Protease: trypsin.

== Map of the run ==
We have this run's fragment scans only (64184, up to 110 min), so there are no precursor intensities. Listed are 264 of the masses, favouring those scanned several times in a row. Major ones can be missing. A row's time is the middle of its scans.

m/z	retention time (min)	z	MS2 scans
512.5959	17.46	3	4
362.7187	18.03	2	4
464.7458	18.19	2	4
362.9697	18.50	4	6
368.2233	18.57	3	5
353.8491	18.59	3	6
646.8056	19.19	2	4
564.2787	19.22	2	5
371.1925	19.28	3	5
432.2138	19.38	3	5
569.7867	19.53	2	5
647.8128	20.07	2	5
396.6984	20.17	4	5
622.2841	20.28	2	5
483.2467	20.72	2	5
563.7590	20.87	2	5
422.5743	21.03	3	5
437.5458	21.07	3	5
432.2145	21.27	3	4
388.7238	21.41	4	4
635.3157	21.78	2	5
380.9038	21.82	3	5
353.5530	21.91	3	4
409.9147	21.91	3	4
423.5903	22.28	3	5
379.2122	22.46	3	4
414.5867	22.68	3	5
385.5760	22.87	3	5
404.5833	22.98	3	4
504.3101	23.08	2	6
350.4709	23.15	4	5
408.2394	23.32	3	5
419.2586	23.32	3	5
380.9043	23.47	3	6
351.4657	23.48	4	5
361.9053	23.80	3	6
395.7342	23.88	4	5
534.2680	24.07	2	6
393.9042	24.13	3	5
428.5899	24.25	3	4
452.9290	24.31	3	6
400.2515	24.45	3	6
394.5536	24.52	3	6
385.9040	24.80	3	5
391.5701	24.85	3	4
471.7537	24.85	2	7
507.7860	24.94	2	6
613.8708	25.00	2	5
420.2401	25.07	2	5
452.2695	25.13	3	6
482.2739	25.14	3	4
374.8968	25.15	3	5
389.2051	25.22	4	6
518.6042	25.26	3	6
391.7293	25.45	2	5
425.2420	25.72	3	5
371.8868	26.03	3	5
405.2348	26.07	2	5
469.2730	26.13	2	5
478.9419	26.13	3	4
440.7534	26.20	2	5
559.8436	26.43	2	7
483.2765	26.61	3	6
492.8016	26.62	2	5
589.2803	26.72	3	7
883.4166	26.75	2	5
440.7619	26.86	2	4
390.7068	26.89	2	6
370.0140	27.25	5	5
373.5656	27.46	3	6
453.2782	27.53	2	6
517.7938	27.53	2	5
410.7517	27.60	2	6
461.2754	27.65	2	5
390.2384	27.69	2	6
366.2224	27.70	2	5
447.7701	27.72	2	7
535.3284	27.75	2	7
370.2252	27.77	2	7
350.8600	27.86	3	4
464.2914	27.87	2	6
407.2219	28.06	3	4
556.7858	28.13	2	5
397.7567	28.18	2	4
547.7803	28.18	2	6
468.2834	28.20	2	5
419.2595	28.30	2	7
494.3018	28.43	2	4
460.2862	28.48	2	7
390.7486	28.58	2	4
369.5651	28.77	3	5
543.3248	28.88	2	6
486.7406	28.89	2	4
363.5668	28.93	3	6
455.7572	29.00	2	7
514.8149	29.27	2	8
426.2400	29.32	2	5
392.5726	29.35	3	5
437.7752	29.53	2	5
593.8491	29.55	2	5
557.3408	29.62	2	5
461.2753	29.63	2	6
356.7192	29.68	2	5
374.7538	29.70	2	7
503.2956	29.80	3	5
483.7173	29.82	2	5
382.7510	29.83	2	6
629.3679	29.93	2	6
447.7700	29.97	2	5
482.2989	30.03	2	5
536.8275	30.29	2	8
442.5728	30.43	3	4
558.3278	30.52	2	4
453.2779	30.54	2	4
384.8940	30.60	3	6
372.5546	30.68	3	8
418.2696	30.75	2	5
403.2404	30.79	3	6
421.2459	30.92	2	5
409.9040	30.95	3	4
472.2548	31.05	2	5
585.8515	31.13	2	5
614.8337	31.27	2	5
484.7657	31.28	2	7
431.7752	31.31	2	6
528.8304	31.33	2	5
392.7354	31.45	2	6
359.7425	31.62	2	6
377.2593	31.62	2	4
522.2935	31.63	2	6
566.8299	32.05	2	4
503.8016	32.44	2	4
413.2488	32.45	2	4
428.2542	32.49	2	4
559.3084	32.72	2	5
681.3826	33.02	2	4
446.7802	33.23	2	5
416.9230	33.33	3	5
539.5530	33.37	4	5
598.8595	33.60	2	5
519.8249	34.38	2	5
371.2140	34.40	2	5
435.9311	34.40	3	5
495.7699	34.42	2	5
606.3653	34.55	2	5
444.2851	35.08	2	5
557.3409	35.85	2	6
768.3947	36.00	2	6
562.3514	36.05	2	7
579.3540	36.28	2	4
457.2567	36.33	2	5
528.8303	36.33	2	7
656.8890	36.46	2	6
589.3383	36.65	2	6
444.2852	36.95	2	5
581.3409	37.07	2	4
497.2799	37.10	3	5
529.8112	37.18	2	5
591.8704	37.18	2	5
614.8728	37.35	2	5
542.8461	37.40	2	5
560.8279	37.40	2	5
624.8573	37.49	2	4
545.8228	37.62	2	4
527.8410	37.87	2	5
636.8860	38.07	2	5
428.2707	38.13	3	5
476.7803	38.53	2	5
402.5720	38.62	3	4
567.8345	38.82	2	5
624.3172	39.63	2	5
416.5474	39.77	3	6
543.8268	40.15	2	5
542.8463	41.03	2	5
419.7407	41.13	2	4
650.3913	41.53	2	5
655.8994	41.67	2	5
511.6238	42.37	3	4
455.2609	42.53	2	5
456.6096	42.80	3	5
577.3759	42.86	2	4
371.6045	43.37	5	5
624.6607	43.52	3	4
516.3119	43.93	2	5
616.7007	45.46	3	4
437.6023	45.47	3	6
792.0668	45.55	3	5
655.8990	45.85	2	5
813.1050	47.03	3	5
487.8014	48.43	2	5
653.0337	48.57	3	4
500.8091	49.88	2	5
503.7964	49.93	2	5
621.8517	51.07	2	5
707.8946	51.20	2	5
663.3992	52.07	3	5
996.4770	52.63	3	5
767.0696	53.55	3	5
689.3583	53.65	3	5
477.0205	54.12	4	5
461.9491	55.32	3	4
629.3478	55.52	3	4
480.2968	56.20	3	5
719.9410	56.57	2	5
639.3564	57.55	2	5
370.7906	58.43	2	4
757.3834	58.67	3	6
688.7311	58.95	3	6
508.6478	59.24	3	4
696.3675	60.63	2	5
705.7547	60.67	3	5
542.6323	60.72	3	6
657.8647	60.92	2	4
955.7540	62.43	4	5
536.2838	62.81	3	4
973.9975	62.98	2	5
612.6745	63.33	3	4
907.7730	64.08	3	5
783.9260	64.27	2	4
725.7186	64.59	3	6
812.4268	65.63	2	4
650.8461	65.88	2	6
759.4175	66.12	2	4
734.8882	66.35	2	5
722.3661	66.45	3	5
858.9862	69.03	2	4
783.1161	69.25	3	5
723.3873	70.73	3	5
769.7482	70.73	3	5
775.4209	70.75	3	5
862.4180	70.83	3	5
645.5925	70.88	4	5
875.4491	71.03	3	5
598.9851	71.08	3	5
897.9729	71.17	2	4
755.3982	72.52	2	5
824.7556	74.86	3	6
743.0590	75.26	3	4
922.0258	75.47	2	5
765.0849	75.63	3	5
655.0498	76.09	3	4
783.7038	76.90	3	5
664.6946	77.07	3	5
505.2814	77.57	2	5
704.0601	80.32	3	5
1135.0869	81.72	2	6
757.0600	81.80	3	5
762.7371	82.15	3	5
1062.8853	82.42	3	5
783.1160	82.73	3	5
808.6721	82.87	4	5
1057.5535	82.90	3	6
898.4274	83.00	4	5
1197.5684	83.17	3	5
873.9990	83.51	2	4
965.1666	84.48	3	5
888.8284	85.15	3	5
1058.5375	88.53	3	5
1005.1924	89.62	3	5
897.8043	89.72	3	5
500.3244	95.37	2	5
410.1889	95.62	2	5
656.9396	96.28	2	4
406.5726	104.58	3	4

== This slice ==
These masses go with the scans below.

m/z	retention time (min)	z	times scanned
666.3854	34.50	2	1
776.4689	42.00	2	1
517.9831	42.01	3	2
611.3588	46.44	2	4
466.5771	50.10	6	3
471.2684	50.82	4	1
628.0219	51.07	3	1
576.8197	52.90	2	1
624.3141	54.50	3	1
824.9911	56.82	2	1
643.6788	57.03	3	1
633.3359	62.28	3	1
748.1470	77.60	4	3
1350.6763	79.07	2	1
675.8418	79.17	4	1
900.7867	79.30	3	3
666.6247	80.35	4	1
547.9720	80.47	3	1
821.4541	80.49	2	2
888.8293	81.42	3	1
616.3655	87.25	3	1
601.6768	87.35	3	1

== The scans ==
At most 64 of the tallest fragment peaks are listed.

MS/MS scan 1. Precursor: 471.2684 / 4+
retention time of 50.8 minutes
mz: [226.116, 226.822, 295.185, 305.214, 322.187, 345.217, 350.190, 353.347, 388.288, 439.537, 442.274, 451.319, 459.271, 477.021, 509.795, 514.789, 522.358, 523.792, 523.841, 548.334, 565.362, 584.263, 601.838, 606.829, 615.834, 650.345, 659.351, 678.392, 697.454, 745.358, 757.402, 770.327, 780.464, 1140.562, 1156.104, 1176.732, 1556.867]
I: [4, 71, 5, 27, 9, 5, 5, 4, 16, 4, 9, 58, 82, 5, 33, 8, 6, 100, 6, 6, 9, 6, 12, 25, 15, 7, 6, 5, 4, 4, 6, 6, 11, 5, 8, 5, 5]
Annotated peaks: y1 451.32, y2 565.36, b3 2+ 345.22, b5 2+ 459.27, b6 2+ 523.79, b8 2+ 615.83, b9 2+ 659.35, y2-NH3 548.33, b6-H2O 2+ 514.79, b8-H2O 2+ 606.83, b9-H2O 2+ 650.35, intact tag 305.21
Top candidate: [TMTpro]-LDRLDEPSSNK[TMTpro] (high)

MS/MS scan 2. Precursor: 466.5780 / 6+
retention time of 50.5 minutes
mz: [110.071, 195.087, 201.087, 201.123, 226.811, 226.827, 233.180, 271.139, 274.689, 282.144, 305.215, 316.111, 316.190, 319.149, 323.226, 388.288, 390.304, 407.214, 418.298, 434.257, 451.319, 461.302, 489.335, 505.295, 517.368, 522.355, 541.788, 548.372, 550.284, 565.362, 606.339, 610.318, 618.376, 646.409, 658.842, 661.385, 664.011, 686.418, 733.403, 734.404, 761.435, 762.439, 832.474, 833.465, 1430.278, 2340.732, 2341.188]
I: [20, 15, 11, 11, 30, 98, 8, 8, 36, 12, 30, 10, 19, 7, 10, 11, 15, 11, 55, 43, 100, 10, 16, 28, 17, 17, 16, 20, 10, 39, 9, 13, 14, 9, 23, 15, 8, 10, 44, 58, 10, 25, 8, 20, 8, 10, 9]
Annotated peaks: no assignments
Top candidate: no confident match

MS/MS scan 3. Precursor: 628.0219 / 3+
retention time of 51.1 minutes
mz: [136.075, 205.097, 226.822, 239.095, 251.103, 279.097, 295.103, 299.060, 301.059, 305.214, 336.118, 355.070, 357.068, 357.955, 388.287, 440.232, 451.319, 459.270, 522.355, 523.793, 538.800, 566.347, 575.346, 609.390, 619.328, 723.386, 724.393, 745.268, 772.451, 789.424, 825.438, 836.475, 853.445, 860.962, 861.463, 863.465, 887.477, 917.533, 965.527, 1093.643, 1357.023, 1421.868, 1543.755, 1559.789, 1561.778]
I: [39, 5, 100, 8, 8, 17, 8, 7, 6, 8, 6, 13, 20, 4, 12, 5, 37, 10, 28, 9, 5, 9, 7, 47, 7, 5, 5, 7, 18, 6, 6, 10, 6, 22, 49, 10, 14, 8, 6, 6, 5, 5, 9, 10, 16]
The same neutral mass as scan 1, at another charge and at about the same time. Shared peaks include that scan's b5 2+, b6 2+ and y1.
Annotated peaks: y1 451.32, y5 836.48, y6 965.53, b5 917.53, b5 2+ 459.27, b6 2+ 523.79, intact tag 305.21
Top candidate: [TMTpro]-LDRLDEPSSNK[TMTpro] (fairly high)

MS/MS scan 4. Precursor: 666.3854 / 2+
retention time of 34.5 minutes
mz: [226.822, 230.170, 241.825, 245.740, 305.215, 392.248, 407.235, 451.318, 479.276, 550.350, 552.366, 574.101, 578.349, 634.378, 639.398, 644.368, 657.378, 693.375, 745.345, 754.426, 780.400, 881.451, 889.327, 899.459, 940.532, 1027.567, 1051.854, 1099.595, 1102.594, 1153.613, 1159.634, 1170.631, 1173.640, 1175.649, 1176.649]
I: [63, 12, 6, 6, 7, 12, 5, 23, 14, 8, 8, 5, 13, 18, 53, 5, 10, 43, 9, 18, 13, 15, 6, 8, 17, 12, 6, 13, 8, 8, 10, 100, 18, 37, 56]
Annotated peaks: y1 451.32, y2 552.37, y3 639.40, y4 754.43, y6 940.53, b1 392.25, b2 479.28, b3 578.35, b4 693.38, b5 780.40, b6 881.45, a3 550.35, precursor-H2O 2+ 657.38, intact tag 305.22
Top candidate: [TMTpro]-SSVDSTK[TMTpro] (high)

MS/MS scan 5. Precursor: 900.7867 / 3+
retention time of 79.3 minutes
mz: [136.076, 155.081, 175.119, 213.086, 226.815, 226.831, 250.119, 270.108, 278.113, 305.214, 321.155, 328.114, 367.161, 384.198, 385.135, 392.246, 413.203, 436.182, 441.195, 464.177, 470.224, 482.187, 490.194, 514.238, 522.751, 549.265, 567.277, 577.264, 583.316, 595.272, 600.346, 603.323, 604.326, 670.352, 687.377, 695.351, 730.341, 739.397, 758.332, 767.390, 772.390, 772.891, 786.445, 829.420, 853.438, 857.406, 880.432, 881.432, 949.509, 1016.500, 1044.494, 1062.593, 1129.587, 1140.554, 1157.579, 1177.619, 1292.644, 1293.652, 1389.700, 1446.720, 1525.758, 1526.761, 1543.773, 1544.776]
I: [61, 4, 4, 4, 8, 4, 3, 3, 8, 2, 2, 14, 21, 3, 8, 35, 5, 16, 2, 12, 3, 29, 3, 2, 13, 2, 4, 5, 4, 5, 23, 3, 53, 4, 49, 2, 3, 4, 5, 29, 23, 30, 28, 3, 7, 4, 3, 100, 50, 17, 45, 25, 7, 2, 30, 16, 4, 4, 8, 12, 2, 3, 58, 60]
Annotated peaks: y1 175.12, y5 600.35, y6 687.38, y7 786.45, y8 949.51, y9 1062.59, y10 1177.62, y11 1292.64, y12 1389.70, y12 2+ 695.35, y13 1446.72, y14 1543.77, y14 2+ 772.39, b1 392.25, b3 604.33, b4 767.39, b5 881.43, b6 1044.49, b7 1157.58, y5-NH3 583.32, y6-NH3 670.35, y14-H2O 1525.76, b7-NH3 1140.55, b9-H2O 1293.65, a4 739.40, a5 853.44, a6 1016.50, a7 1129.59, internal PG 155.08, internal PD 213.09, internal YN-CO 250.12, internal GPD 270.11, internal YN 278.11, internal PDD 328.11, internal PGPD 367.16, internal GPDD 385.14, internal PDDI 441.20, internal PGPDD 482.19, internal PDYN 490.19, internal PGPDDI 595.27, imm Y 136.08, intact tag 305.21, y14 2+ iso1 772.89, y14-H2O iso1 1526.76, y14 iso1 1544.78
Top candidate: [TMTpro]-SPDYNYLPGPDDIYVSPSQIR (high)

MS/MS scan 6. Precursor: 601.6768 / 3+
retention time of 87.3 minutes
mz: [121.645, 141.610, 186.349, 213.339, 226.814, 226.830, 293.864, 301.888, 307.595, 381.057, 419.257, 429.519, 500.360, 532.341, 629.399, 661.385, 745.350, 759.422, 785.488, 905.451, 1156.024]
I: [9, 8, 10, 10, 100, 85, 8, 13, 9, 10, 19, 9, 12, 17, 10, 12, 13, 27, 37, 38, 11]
Annotated peaks: y4 500.36, y5 629.40, y7 785.49, b1 419.26, b2 532.34, b3 661.39, b5 905.45
Top candidate: [TMTpro]-NLEEDLGVELLVR (high)

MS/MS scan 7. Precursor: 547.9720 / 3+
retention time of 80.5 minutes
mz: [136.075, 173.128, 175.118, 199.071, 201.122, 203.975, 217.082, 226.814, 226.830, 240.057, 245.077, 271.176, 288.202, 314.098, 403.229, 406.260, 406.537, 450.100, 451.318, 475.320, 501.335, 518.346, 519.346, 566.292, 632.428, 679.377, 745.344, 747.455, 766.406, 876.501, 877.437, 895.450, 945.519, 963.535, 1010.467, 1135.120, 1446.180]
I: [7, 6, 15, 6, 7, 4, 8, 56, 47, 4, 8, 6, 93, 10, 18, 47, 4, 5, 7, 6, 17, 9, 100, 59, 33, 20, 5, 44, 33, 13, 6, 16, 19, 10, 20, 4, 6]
Annotated peaks: y1 175.12, y2 288.20, y3 403.23, y4 566.29, y5 679.38, y6 766.41, y7 895.45, y8 1010.47, b1 406.26, b2 519.35, b3 632.43, b4 747.46, b5 876.50, b6 963.54, y2-NH3 271.18, y7-H2O 877.44, b2-H2O 501.34, b6-H2O 945.52, internal SI-CO 173.13, internal ES-H2O 199.07, internal SI 201.12, internal ES 217.08, internal DE 245.08, imm Y 136.08
Top candidate: [TMTpro]-TLIDESIYDLR (high)

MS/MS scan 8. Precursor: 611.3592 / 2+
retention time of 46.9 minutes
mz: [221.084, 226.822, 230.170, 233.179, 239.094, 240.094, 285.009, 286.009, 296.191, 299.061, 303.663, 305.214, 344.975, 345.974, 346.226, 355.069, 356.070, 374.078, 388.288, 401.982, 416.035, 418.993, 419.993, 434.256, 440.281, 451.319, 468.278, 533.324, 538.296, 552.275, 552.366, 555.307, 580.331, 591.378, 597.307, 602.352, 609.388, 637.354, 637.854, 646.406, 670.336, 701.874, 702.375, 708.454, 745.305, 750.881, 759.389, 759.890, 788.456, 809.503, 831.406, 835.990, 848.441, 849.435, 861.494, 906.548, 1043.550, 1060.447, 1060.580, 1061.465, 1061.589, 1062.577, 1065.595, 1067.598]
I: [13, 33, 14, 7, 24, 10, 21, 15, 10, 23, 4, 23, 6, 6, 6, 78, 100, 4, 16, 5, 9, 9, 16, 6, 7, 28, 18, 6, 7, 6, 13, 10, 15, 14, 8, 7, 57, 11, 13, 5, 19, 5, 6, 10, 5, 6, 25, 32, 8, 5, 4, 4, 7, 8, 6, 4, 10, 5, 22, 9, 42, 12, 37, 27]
Annotated peaks: y7 788.46, b1 434.26, b2 533.32, b3 646.41, b5 861.49, precursor-H2O 2+ 602.35, intact tag 305.21
Top candidate: [TMTpro]-EVLTNVSR (fairly high)

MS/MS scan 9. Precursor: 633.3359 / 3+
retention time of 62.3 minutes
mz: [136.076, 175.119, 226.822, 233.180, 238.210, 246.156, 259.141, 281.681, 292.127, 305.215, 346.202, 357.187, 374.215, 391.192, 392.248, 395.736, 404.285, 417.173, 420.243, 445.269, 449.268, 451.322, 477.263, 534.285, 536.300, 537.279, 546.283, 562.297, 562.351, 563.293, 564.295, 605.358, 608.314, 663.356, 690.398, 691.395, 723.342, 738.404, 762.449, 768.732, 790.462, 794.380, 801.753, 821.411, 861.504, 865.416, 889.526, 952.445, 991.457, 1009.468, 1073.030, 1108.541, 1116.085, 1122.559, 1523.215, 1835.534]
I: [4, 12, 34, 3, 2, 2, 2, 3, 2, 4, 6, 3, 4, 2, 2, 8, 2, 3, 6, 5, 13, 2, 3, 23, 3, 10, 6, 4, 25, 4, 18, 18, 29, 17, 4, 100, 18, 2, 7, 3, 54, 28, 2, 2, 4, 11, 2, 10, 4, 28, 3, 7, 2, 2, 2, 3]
Annotated peaks: y1 175.12, y2 246.16, y3 374.22, y4 537.28, y5 608.31, y6 723.34, y7 794.38, y8 865.42, y9 952.45, y10 1009.47, y11 1108.54, b1 392.25, b2 449.27, b3 562.35, b4 691.40, b5 790.46, b6 889.53, y3-NH3 357.19, y10-H2O 991.46, internal YQ 292.13, imm Y 136.08, intact tag 305.22
Top candidate: [TMTpro]-SGLEVVGSAADAYQAR (high)

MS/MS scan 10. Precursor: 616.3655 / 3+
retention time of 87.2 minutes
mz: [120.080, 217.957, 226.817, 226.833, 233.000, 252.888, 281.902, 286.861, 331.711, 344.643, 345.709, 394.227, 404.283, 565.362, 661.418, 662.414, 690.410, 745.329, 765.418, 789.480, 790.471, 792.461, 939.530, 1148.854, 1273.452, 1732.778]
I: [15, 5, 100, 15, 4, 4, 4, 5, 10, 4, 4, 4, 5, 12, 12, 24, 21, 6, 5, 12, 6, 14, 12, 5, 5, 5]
Annotated peaks: y3 565.36, y4 662.41, y4 2+ 331.71, b1 404.28, b4 661.42, b5 792.46, b6 939.53, imm F 120.08
Top candidate: [TMTpro]-VTVGMFFVPGGK[TMTpro] (high)

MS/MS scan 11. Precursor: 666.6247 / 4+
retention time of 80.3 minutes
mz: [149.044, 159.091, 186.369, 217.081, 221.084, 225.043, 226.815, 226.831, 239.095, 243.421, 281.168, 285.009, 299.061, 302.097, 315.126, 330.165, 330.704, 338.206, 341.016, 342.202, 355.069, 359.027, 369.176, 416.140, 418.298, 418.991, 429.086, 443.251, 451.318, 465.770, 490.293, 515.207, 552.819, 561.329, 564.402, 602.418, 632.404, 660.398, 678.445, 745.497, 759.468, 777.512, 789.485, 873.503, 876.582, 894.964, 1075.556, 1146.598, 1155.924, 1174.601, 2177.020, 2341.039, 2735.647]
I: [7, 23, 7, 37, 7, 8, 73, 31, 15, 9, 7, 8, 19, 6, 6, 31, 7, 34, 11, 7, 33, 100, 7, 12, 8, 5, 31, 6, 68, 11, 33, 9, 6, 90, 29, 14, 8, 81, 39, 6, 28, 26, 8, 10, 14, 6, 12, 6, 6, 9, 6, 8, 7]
Annotated peaks: y1 451.32, y2 564.40, y3 678.45, y4 777.51, y5 876.58, b2 490.29, b3 561.33, b4 660.40, b5 759.47, b6 873.50, b9 1174.60, a4 632.40, a9 1146.60, internal GDE 302.10, internal AEN 315.13, internal NGDE 416.14
Top candidate: [TMTpro]-GQAVVNGDEVSAENIVVNLK[TMTpro] (high)

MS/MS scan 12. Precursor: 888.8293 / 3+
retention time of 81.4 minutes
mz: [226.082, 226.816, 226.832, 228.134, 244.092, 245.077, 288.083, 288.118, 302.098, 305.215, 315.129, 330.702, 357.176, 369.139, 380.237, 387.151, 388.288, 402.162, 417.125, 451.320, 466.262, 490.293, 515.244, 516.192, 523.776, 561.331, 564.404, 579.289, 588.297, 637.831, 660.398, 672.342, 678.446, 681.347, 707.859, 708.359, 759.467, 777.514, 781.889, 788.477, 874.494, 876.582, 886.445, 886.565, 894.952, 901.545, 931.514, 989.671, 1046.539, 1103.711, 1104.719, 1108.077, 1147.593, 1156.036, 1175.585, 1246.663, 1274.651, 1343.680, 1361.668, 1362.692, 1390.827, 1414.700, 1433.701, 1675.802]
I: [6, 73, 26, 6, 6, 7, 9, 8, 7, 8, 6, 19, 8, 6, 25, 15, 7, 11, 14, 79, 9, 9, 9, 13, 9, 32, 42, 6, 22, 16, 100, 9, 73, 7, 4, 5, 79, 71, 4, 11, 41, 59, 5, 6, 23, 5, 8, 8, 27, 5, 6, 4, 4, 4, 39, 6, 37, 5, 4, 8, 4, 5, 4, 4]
Against scan 11, this peptide measures about 1.00 Da heavier. The peaks in common include scan 11's b3, b4, b5, y1, y2, y3, y4 and y5. Shifted by that mass: that scan's b6 to 874.49, b9 to 1175.59.
Annotated peaks: y1 451.32, y2 564.40, y3 678.45, y4 777.51, y5 876.58, y6 989.67, y7 1103.71, y10 1390.83, b2 490.29, b3 561.33, b4 660.40, b5 759.47, b6 874.49, b7 931.51, b8 1046.54, b9 1175.59, b10 1274.65, b14 1675.80, b11-H2O 1343.68, b12-H2O 1414.70, a9 1147.59, a10 1246.66, internal EN-H2O 226.08, internal NI 228.13, internal EN 244.09, internal DE 245.08, internal N[Deamidated]GD 288.08, internal SAE 288.12, internal GDE 302.10, internal AEN 315.13, internal ENI 357.18, internal VN[Deamidated]GD 387.15, internal SAEN 402.16, internal N[Deamidated]GDE 417.13, intact tag 305.22, y7 iso1 1104.72
Top candidate: [TMTpro]-GQAVVN[Deamidated]GDEVSAENIVVNLK[TMTpro] (high)

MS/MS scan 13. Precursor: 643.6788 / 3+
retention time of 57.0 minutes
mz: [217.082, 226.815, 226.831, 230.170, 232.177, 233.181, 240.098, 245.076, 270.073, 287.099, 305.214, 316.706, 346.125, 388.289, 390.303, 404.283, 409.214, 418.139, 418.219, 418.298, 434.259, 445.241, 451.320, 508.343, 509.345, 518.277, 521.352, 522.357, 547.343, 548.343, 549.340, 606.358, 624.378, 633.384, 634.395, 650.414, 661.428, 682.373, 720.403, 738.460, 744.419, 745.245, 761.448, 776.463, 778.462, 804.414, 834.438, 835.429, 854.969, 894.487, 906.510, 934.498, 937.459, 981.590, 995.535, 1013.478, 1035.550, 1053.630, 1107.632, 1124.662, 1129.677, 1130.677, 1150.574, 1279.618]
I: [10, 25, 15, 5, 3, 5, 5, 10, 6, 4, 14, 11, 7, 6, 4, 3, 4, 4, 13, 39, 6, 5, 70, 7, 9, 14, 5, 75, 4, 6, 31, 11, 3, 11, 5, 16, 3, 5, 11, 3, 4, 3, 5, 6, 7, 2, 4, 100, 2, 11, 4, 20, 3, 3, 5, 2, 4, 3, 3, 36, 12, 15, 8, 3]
Annotated peaks: y1 451.32, y2 522.36, y3 650.41, y5 894.49, y6 995.54, b1 418.30, b2 549.34, b3 606.36, b4 720.40, b5 835.43, b6 934.50, b7 1035.55, b8 1150.57, b9 1279.62, y3-NH3 633.38, y4-H2O 761.45, a1 390.30, a6 906.51, internal TD 217.08, internal DE 245.08, internal GND 287.10, internal TDE 346.13, internal MGND 418.14, intact tag 305.21
Top candidate: [TMTpro]-LMGNDVTDEQAK[TMTpro] (high)

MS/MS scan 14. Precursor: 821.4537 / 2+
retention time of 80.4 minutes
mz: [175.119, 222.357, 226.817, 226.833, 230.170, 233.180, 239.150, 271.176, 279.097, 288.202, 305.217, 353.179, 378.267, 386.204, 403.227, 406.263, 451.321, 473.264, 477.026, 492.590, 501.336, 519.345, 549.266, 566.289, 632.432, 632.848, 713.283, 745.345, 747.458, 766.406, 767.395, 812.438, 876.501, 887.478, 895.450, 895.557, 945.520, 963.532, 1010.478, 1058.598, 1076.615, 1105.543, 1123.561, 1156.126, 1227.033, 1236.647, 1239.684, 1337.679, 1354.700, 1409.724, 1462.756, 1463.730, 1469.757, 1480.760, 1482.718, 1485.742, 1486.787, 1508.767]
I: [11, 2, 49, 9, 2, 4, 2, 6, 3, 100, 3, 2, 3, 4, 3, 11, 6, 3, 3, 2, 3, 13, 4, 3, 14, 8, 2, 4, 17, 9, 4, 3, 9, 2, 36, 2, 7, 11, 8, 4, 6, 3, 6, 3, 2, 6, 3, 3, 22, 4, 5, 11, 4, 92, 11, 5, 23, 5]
Same neutral mass as scan 7, at another charge and at about the same time. The peaks in common include scan 7's b6, y1, y2, y3, y4, y6, y7 and y8.
Annotated peaks: y1 175.12, y2 288.20, y3 403.23, y4 566.29, y6 766.41, y7 895.45, y8 1010.48, y9 1123.56, y10 1236.65, b1 406.26, b2 519.35, b3 632.43, b4 747.46, b5 876.50, b6 963.53, b7 1076.62, b8 1239.68, b9 1354.70, y2-NH3 271.18, y3-NH3 386.20, y4-NH3 549.27, y9-H2O 1105.54, b2-H2O 501.34, b6-H2O 945.52, b7-H2O 1058.60, a1 378.27, precursor-H2O 2+ 812.44, internal YD 279.10, intact tag 305.22
Top candidate: [TMTpro]-TLIDESIYDLR (high)

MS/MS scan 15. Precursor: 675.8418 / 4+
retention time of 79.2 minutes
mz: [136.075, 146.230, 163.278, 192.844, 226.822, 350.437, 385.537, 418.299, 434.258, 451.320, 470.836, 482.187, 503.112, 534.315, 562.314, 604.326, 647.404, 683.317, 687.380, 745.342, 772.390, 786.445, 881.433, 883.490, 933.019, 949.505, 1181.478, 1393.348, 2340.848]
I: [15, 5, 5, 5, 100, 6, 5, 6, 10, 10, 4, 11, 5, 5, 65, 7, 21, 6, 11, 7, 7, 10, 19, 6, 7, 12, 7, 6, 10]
Same neutral mass as scan 5, at another charge and at about the same time. Shared peaks include that scan's b3, b5, y6, y7, y8 and y14 2+.
Annotated peaks: y6 687.38, y7 786.45, y8 949.51, y14 2+ 772.39, b3 604.33, b5 881.43, internal PGPDD 482.19, imm Y 136.08
Top candidate: [TMTpro]-SPDYNYLPGPDDIYVSPSQIR (fairly high)

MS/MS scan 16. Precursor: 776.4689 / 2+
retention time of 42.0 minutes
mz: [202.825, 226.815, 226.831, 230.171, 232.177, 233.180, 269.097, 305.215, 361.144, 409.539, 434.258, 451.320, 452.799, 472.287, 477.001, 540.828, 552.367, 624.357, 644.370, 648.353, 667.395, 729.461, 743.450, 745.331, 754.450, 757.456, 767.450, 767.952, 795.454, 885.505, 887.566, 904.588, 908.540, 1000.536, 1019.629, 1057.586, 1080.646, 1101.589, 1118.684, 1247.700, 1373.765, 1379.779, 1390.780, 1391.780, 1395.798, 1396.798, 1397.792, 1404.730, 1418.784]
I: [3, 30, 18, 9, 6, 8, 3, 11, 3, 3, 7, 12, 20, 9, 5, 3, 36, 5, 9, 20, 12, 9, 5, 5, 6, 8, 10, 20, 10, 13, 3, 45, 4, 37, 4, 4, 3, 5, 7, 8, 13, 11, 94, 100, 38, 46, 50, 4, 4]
Annotated peaks: y4 472.29, y5 904.59, y5 2+ 452.80, y6 1019.63, y7 1118.68, b1 434.26, b3 648.35, b4 1080.65, b4 2+ 540.83, y5-NH3 887.57, precursor-NH3 2+ 767.95, intact tag 305.22
Top candidate: [TMTpro]-EVDK[TMTpro]PTVR (fairly high)

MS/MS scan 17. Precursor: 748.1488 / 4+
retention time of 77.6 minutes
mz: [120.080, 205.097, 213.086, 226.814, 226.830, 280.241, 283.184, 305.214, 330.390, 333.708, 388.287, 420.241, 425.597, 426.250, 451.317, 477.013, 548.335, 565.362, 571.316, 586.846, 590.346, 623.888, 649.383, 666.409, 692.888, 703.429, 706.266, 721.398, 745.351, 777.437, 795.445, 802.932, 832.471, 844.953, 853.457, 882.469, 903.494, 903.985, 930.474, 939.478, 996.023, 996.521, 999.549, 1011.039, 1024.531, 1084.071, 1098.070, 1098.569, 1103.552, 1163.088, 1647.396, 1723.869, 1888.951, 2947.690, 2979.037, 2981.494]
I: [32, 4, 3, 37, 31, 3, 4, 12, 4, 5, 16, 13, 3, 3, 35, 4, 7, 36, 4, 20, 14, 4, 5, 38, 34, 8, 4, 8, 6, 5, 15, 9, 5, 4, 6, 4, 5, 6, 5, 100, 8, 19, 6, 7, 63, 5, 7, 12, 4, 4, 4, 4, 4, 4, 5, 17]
Annotated peaks: y1 451.32, y2 565.36, y2 2+ 283.18, y3 666.41, y3 2+ 333.71, y4 795.45, y6 999.55, b1 420.24, b3 590.35, b4 703.43, b5 832.47, b8 2+ 586.85, b10 2+ 692.89, b11 2+ 721.40, b12 2+ 802.93, b13 2+ 853.46, b15 2+ 939.48, b16 2+ 996.02, b17 2+ 1024.53, b18 2+ 1098.07, y2-NH3 548.34, y3-NH3 649.38, y4-H2O 777.44, b15-H2O 2+ 930.47, internal GF 205.10, internal PN[Deamidated] 213.09, imm F 120.08, intact tag 305.21, b16 2+ iso1 996.52, b18 2+ iso1 1098.57
Top candidate: [TMTpro]-DIGIEAIRPN[Deamidated]GYTGDIGFETNK[TMTpro] (fairly high)

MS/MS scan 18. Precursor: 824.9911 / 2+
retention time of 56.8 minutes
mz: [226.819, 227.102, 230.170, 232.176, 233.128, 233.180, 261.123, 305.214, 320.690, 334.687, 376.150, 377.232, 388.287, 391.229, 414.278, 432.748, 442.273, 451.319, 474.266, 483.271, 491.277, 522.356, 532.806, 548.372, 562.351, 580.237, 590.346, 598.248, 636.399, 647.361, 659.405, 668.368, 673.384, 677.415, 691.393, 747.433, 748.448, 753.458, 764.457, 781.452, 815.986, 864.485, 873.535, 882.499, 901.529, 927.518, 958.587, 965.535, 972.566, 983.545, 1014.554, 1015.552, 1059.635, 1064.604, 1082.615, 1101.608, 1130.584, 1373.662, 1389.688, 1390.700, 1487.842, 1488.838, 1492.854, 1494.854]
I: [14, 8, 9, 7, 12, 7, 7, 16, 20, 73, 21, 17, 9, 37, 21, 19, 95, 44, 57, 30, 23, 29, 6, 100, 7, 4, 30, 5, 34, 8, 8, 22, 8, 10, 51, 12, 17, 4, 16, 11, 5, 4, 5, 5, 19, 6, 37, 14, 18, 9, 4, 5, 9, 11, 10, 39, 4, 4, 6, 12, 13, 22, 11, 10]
Annotated peaks: y1 451.32, y2 548.37, y3 677.42, y4 748.45, y6 958.59, y7 1059.64, b2 491.28, b3 590.35, b4 691.39, b6 901.53, b7 972.57, b8 1101.61, y3-H2O 659.41, b4-H2O 673.38, a3 562.35, a6 873.54, precursor-H2O 2+ 815.99, intact tag 305.21
Top candidate: [TMTpro]-GEVTPLAEPK[TMTpro] (high)
Probably co-isolated: [TMTpro]-HPEITTVPYDSYQNAK[TMTpro] (3+, m/z 824.44): y2 522.36, y3 636.40, b3 668.37, y4 764.46, b4 781.45, b5 882.50, y5 927.52, b6 983.55, y6 1014.55, b7 1082.62, y9 1389.69

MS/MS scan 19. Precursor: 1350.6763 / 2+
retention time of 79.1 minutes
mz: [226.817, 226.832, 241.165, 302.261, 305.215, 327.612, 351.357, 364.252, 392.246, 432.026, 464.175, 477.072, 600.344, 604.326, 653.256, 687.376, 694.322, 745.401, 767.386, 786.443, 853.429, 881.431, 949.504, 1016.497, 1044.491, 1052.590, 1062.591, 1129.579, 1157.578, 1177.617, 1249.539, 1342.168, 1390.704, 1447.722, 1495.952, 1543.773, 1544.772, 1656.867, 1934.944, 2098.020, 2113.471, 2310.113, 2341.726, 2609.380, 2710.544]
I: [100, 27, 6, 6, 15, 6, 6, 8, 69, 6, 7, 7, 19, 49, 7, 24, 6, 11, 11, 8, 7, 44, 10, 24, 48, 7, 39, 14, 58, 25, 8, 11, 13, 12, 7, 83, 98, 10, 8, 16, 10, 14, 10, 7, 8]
Same neutral mass as scan 15, at another charge and at about the same time. The peaks in common include that scan's b3, b5, y6, y7 and y8.
Annotated peaks: y5 600.34, y6 687.38, y7 786.44, y8 949.50, y9 1062.59, y10 1177.62, y14 1543.77, y15 1656.87, b1 392.25, b3 604.33, b4 767.39, b5 881.43, b6 1044.49, b7 1157.58, b10-H2O 1390.70, a1 364.25, a5 853.43, a6 1016.50, a7 1129.58, precursor-NH3 2+ 1342.17, internal PDYNY 653.26, intact tag 305.22, y14 iso1 1544.77
Top candidate: [TMTpro]-SPDYNYLPGPDDIYVSPSQIR (high)

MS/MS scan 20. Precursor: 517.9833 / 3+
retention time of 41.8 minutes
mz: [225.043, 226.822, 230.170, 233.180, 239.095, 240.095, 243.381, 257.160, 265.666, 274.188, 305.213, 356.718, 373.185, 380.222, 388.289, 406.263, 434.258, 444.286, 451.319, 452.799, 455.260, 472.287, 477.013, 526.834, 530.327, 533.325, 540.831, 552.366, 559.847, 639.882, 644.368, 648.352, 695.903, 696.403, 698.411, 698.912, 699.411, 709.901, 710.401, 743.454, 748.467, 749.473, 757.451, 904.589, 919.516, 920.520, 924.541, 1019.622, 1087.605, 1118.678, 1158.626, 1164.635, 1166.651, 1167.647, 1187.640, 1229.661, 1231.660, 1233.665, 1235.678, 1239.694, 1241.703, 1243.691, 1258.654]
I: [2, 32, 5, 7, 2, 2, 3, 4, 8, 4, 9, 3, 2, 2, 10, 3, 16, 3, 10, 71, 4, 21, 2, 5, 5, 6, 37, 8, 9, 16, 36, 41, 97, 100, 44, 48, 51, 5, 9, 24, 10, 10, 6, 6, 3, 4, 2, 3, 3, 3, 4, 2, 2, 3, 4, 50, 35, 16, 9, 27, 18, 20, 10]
Same neutral mass as scan 16, at another charge and at about the same time. Shared peaks include that scan's b1, b3, b4 2+, y4, y5, y5 2+, y6 and y7.
Annotated peaks: y2 274.19, y4 472.29, y5 904.59, y5 2+ 452.80, y6 1019.62, y7 1118.68, y7 2+ 559.85, b1 434.26, b2 533.33, b3 648.35, b4 2+ 540.83, b6 2+ 639.88, y2-NH3 257.16, y4-NH3 455.26, y5-NH3 2+ 444.29, a1 406.26, intact tag 305.21
Top candidate: [TMTpro]-EVDK[TMTpro]PTVR (high)

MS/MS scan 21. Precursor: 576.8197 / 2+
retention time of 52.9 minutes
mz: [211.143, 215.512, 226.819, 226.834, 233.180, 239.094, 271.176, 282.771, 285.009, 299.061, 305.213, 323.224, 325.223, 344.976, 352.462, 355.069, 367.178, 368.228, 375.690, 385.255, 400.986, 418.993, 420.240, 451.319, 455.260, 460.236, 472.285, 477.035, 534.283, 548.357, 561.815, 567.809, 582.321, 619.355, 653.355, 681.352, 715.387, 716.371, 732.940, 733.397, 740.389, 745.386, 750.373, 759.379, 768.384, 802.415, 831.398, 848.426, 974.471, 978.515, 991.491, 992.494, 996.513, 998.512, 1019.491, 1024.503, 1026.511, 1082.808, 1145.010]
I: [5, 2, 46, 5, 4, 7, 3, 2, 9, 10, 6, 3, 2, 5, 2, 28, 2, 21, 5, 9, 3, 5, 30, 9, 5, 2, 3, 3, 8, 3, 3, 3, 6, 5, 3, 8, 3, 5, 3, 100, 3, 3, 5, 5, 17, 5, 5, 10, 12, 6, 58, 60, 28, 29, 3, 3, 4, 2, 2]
Annotated peaks: y3 385.26, y4 472.29, y5 619.36, y6 733.40, b1 420.24, b2 534.28, b3 681.35, b4 768.38, b6 978.52, y2-NH3 271.18, y3-NH3 368.23, y4-NH3 455.26, y6-H2O 715.39, y6-NH3 716.37, b4-H2O 750.37, a3 653.36, a4 740.39, precursor-H2O 2+ 567.81, intact tag 305.21
Top candidate: [TMTpro]-N[Deamidated]NFSPLR (high)

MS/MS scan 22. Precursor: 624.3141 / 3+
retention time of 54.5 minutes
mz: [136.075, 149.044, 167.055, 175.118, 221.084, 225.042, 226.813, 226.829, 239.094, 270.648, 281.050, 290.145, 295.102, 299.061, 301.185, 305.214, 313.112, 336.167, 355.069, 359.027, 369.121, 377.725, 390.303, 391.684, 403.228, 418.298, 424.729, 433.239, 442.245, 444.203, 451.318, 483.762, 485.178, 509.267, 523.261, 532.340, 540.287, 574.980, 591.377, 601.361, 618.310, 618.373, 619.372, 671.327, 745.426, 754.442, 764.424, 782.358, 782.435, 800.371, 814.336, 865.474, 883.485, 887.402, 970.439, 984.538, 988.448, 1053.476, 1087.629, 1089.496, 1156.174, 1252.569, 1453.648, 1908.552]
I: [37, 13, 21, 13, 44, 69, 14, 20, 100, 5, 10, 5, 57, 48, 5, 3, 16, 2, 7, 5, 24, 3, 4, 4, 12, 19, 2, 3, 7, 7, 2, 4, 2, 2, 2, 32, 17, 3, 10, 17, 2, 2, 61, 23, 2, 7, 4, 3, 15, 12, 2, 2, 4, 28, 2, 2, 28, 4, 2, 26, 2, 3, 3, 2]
Annotated peaks: y1 175.12, y2 290.15, y3 403.23, y4 540.29, y4 2+ 270.65, y5 671.33, y5 2+ 336.17, y6 800.37, y7 887.40, y7 2+ 444.20, y8 988.45, y9 1089.50, y10 1252.57, b1 418.30, b2 532.34, b3 619.37, b4 782.44, b5 883.49, b6 984.54, y4-NH3 523.26, y6-H2O 782.36, y6-H2O 2+ 391.68, y8-H2O 970.44, b3-H2O 601.36, b4-H2O 764.42, b5-H2O 865.47, a1 390.30, a3 591.38, a4 754.44, precursor-H2O 3+ 618.31, internal SEMH 485.18, imm Y 136.08, intact tag 305.21
Top candidate: [TMTpro]-INSYTTSEMHLDR (high)

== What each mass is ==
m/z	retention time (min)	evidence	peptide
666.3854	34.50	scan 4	[TMTpro]-SSVDSTK[TMTpro]
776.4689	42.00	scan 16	[TMTpro]-EVDK[TMTpro]PTVR
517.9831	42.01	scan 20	[TMTpro]-EVDK[TMTpro]PTVR
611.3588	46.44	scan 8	[TMTpro]-EVLTNVSR
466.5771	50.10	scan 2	unassigned
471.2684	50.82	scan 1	[TMTpro]-LDRLDEPSSNK[TMTpro]
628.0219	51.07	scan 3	[TMTpro]-LDRLDEPSSNK[TMTpro]
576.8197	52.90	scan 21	[TMTpro]-N[Deamidated]NFSPLR
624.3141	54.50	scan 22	[TMTpro]-INSYTTSEMHLDR
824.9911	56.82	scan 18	[TMTpro]-GEVTPLAEPK[TMTpro]
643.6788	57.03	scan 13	[TMTpro]-LMGNDVTDEQAK[TMTpro]
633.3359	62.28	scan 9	[TMTpro]-SGLEVVGSAADAYQAR
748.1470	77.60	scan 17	[TMTpro]-DIGIEAIRPN[Deamidated]GYTGDIGFETNK[TMTpro]
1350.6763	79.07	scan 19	[TMTpro]-SPDYNYLPGPDDIYVSPSQIR
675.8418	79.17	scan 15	[TMTpro]-SPDYNYLPGPDDIYVSPSQIR
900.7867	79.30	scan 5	[TMTpro]-SPDYNYLPGPDDIYVSPSQIR
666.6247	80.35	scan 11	[TMTpro]-GQAVVNGDEVSAENIVVNLK[TMTpro]
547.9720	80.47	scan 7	[TMTpro]-TLIDESIYDLR
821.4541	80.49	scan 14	[TMTpro]-TLIDESIYDLR
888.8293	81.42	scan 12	[TMTpro]-GQAVVN[Deamidated]GDEVSAENIVVNLK[TMTpro]
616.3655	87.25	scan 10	[TMTpro]-VTVGMFFVPGGK[TMTpro]
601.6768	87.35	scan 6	[TMTpro]-NLEEDLGVELLVR